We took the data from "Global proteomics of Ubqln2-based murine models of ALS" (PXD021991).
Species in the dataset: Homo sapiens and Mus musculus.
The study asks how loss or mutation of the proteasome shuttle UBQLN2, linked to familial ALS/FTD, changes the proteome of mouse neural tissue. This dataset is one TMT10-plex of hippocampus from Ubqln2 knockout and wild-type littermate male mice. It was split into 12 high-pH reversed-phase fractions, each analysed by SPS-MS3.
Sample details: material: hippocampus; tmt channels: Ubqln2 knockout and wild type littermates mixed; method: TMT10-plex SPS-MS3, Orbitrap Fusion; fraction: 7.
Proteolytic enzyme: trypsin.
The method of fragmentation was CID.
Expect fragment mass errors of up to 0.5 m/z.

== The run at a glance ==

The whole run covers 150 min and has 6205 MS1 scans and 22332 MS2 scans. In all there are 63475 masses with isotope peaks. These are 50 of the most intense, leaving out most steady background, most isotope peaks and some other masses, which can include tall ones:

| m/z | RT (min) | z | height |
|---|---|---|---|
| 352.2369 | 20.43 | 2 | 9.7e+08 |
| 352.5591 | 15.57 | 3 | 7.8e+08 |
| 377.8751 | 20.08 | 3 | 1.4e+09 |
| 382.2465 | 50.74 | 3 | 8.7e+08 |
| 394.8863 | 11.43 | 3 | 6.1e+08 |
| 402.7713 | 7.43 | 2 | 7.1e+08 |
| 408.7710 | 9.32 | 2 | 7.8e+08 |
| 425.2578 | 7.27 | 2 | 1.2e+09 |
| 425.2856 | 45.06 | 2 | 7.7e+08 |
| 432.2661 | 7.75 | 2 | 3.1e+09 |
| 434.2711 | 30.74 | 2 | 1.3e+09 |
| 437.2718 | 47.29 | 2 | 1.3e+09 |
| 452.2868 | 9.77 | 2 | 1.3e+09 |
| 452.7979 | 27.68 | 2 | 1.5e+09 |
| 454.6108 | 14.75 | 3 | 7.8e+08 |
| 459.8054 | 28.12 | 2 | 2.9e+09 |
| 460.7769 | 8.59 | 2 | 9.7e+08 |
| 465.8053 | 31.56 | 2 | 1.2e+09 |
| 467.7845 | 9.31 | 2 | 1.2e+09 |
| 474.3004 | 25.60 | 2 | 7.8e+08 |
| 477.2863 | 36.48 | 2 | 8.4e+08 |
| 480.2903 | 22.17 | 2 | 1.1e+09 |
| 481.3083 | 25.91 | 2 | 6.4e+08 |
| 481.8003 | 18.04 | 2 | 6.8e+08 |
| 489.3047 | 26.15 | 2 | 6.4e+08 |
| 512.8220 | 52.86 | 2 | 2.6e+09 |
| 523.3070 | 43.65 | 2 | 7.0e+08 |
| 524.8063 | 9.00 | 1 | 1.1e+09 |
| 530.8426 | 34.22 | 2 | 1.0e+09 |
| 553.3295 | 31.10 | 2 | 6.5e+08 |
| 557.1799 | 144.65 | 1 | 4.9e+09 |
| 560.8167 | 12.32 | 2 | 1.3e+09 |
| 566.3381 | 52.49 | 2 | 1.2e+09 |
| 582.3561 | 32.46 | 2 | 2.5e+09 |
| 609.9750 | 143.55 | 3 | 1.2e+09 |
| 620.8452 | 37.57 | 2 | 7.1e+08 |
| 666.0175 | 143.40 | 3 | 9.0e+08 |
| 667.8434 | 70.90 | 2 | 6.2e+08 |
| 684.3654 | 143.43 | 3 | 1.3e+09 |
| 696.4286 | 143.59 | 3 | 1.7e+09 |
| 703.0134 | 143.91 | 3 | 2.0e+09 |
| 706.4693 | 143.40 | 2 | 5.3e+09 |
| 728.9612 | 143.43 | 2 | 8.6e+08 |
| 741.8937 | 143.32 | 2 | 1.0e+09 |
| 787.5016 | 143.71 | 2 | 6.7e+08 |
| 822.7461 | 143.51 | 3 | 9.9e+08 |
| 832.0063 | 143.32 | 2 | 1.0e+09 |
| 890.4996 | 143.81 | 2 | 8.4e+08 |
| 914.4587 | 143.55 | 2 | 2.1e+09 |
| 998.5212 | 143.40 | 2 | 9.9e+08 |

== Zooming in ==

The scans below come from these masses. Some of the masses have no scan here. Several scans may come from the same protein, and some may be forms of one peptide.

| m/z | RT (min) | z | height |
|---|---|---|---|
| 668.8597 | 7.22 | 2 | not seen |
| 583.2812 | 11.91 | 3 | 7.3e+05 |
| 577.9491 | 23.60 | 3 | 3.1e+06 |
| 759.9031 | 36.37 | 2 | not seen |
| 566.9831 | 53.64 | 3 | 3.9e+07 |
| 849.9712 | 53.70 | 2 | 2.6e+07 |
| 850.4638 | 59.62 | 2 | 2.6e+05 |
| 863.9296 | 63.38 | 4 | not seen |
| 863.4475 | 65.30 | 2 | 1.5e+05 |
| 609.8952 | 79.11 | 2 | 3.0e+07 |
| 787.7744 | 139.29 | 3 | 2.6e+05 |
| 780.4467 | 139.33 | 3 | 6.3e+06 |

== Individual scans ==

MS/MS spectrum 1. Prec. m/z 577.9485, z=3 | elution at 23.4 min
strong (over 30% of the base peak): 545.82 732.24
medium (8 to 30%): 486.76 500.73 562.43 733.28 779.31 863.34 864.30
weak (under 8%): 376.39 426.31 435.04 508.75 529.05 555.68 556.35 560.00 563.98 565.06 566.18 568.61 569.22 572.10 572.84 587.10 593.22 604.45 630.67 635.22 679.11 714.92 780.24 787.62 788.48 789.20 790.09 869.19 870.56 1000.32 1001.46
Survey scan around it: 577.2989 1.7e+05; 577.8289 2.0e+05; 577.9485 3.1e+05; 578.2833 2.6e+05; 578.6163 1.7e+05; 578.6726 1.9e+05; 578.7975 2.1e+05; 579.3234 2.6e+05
Call: (+229.16)-SGTEQMHPAPYER
Assignment confidence: 99%
From: RalBP1-associated Eps domain-containing protein 2 (Reps2, Q80XA6)
Annotation: 435.04 y7++, 500.73 y8++ or b7++, 635.22 y5, 714.92 b11++, 732.24 y6 or b5, 779.31 b12++, 863.34 b6, 864.30 b6 13C

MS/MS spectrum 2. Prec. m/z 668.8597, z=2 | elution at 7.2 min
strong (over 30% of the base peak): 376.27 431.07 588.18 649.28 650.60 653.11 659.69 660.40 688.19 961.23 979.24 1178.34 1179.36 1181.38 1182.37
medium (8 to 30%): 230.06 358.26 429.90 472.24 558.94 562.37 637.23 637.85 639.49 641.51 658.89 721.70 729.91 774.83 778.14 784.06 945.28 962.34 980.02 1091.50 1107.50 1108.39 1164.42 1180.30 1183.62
Call: (+229.16)-QNSESGEK(+229.16)
Assignment confidence: 99%
From: Y-box-binding protein 1 (Ybx1, P62960)
Annotation: 358.26 b1 or y1-H2O, 376.27 y1, 472.24 b2, 562.37 y3, 649.28 y4, 659.69 precursor-H2O++, 688.19 b4, 778.14 y5, 961.23 b7, 979.24 y7

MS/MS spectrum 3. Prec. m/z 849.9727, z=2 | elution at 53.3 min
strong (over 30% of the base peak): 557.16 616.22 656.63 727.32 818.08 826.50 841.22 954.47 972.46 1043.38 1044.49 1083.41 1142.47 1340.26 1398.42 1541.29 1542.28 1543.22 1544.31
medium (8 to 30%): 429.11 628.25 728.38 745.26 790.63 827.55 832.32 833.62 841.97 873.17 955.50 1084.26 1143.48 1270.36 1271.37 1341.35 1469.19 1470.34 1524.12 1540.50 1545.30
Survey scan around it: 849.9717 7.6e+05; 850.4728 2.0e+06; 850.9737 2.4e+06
Call: (+229.16)-AQQVAVQEQEIAR
Assignment confidence: 99%
From: Flotillin-1 (Flot1, O08917)
Annotation: 429.11 b2, 557.16 b3, 616.22 y5, 628.25 a4, 727.32 b5, 728.38 b5 13C, 745.26 y6, 826.50 b6, 827.55 b6 13C, 841.22 precursor-H2O++, 873.17 y7, 954.47 b7, 955.50 b7 13C, 972.46 y8, 1043.38 y9, 1044.49 y9 13C, 1083.41 b8, 1084.26 b8 13C, 1142.47 y10, 1143.48 y10 13C, 1270.36 y11, 1271.37 y11 13C, 1398.42 y12

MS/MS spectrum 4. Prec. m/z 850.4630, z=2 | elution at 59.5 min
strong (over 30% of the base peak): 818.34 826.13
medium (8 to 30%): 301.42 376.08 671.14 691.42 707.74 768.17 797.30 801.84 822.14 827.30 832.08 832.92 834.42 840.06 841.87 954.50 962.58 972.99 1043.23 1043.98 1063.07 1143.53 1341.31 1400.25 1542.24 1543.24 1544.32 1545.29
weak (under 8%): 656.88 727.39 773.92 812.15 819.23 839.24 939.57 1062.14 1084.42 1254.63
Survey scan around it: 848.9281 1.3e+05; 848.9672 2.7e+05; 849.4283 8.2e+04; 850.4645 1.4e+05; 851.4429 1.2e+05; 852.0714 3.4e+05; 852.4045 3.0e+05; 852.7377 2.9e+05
Call: (+229.16)-AQQVAVQEQ(+0.98)EIAR
Assignment confidence: 45%
Next best: (+229.16)-AQQVAVQ(+0.98)EQEIAR [25%]; (+229.16)-AQQ(+0.98)VAVQEQEIAR [10%]; (+229.16)-AQ(+0.98)QVAVQEQEIAR [5%]
From: Flotillin-1 (Flot1, O08917)
Annotation, taking the likeliest candidate: 301.42 b1, 691.42 y12-H2O++, 727.39 b5, 826.13 b6, 827.30 b6 13C, 954.50 b7, 1143.53 y10, 1254.63 y11-NH3

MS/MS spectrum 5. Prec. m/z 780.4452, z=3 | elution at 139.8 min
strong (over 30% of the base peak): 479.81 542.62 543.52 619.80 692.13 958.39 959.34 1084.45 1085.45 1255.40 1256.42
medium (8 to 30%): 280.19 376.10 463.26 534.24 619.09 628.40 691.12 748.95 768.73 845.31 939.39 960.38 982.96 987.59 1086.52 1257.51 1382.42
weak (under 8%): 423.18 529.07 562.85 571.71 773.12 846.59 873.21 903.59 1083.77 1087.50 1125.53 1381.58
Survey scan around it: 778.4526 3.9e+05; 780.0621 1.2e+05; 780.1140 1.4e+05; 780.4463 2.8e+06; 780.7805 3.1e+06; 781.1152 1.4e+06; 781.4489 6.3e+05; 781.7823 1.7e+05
Call: (+229.16)-TLASENIPSLPPGGELASK(+229.16)
Assignment confidence: 90%
From: Protein phosphatase 1A (Ppm1a, P49443)
Annotation: 376.10 y1, 423.18 b6++, 463.26 y2, 479.81 b7++, 534.24 y3, 542.62 y9++, 562.85 b9-H2O++, 571.71 b9++, 619.09 b10-H2O++, 628.40 b10++, 691.12 y12++, 845.31 b6, 903.59 b16++, 939.39 b17++ or y17-H2O++, 958.39 b7, 982.96 b18++, 987.59 y8, 1084.45 y9, 1085.45 y9 13C, 1125.53 b9-NH3, 1381.58 y12

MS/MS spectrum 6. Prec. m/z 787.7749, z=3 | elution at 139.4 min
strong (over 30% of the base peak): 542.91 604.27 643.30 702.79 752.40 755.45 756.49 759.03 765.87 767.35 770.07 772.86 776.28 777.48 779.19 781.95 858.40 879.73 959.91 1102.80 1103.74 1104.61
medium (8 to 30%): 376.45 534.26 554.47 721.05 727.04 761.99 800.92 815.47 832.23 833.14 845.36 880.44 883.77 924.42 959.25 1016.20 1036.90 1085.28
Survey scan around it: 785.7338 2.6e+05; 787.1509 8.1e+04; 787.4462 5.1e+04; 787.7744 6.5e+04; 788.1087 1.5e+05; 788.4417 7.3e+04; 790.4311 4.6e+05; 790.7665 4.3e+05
Call: no reliable match

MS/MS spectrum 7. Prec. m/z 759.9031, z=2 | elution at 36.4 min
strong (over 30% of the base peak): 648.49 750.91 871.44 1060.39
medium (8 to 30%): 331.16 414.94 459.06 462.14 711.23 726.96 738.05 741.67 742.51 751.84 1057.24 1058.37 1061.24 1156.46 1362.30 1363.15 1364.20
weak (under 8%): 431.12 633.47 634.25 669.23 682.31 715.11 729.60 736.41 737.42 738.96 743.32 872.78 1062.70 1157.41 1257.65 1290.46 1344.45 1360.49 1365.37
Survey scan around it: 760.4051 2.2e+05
Call: (+229.16)-TQPLSDGEVTSR
Assignment confidence: 99%
From: Ubiquitin carboxyl-terminal hydrolase 54 (Usp54, Q8BL06)
Annotation: 331.16 b1, 431.12 a2, 459.06 b2, 462.14 y4, 648.49 y6, 669.23 b4, 750.91 precursor-H2O++, 871.44 b6, 1057.24 b8, 1060.39 y10, 1061.24 y10 13C, 1156.46 b9, 1157.41 b9 13C, 1257.65 b10, 1344.45 b11

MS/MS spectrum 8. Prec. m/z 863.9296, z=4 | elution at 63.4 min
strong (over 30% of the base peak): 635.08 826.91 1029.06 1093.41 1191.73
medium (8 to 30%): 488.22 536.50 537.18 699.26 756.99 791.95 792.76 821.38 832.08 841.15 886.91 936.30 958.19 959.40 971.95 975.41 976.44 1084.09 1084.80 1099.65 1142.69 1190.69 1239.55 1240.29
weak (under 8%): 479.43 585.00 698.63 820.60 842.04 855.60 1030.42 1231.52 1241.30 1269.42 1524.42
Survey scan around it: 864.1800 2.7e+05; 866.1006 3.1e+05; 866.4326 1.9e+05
Call: (+229.16)-RPQYSNPPVQGEVMEGADNQGAGEQGRPVR
Assignment confidence: 90%
From: Y-box-binding protein 1 (Ybx1, P62960)
Annotation: 488.22 b6++, 537.18 b7++, 635.08 b9++ or y12++, 699.26 b10++, 791.95 b12++, 826.91 y24+++, 886.91 y17++, 936.30 y18++, 971.95 b15++, 975.41 b6, 1029.06 y20++, 1084.09 b18-H2O++ or y21-H2O++, 1093.41 b18++ or y21++, 1142.69 y22++, 1239.55 y24++

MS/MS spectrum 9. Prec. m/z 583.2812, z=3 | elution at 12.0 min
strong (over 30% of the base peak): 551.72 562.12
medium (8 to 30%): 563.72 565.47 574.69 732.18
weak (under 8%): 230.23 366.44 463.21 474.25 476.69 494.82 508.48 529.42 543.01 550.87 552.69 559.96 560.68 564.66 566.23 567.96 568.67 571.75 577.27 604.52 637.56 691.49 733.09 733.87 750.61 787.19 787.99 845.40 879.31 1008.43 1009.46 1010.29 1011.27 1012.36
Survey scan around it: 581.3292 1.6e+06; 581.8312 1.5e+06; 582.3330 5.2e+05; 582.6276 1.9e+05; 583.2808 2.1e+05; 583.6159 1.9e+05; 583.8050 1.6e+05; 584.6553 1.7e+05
Call: (+229.16)-SGTEQM(+15.99)HPAPYER
Assignment confidence: 90%
From: RalBP1-associated Eps domain-containing protein 2 (Reps2, Q80XA6)
Annotation: 563.72 y9-H2O++, 732.18 y6 or b5, 787.19 b12++, 879.31 b6

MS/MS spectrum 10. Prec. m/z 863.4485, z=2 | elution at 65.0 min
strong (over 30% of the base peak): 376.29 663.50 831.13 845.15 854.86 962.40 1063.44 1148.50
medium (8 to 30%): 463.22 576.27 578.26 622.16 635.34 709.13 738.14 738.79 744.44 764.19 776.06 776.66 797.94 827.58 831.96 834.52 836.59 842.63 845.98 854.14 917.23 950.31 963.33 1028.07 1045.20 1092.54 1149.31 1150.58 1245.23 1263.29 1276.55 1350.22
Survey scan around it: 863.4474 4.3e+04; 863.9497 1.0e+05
Call: SYQAQGEGEISLSK(+229.16)
Assignment confidence: 99%
From: SH3 and multiple ankyrin repeat domains protein 1 (Shank1, D3YZU1)
Annotation: 376.29 y1, 463.22 y2, 576.27 y3, 578.26 b5, 635.34 b6, 663.50 y4, 764.19 b7, 854.14 precursor-H2O++, 950.31 b9, 962.40 y7, 963.33 y7 13C, 1045.20 b10-H2O, 1063.44 b10, 1148.50 y9, 1149.31 y9 13C, 1150.58 b11, 1263.29 b12, 1276.55 y10

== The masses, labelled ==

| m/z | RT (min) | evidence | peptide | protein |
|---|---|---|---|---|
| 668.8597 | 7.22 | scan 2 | (+229.16)-QNSESGEK(+229.16) | Ybx1 |
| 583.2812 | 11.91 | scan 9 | (+229.16)-SGTEQM(+15.99)HPAPYER | Reps2 |
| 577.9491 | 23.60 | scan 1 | (+229.16)-SGTEQMHPAPYER | Reps2 |
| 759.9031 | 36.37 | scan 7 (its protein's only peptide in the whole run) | (+229.16)-TQPLSDGEVTSR | Usp54 (rests on one peptide) |
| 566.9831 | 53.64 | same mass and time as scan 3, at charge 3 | (+229.16)-AQQVAVQEQEIAR | Flot1 |
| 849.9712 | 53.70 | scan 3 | (+229.16)-AQQVAVQEQEIAR | Flot1 |
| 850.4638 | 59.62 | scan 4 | (+229.16)-AQQVAVQEQ(+0.98)EIAR (site uncertain) | Flot1 |
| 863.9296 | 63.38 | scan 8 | (+229.16)-RPQYSNPPVQGEVMEGADNQGAGEQGRPVR | Ybx1 |
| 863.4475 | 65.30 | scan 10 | SYQAQGEGEISLSK(+229.16) | Shank1 |
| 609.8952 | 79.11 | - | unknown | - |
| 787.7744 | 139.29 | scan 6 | unknown | - |
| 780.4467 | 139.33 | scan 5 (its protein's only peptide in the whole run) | (+229.16)-TLASENIPSLPPGGELASK(+229.16) | Ppm1a (rests on one peptide) |

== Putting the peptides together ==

- Scans 2 and 8: 2 peptides of Y-box-binding protein 1 (Ybx1, P62960). These scans cover residues 161-168 and 203-232 of its 322 residues.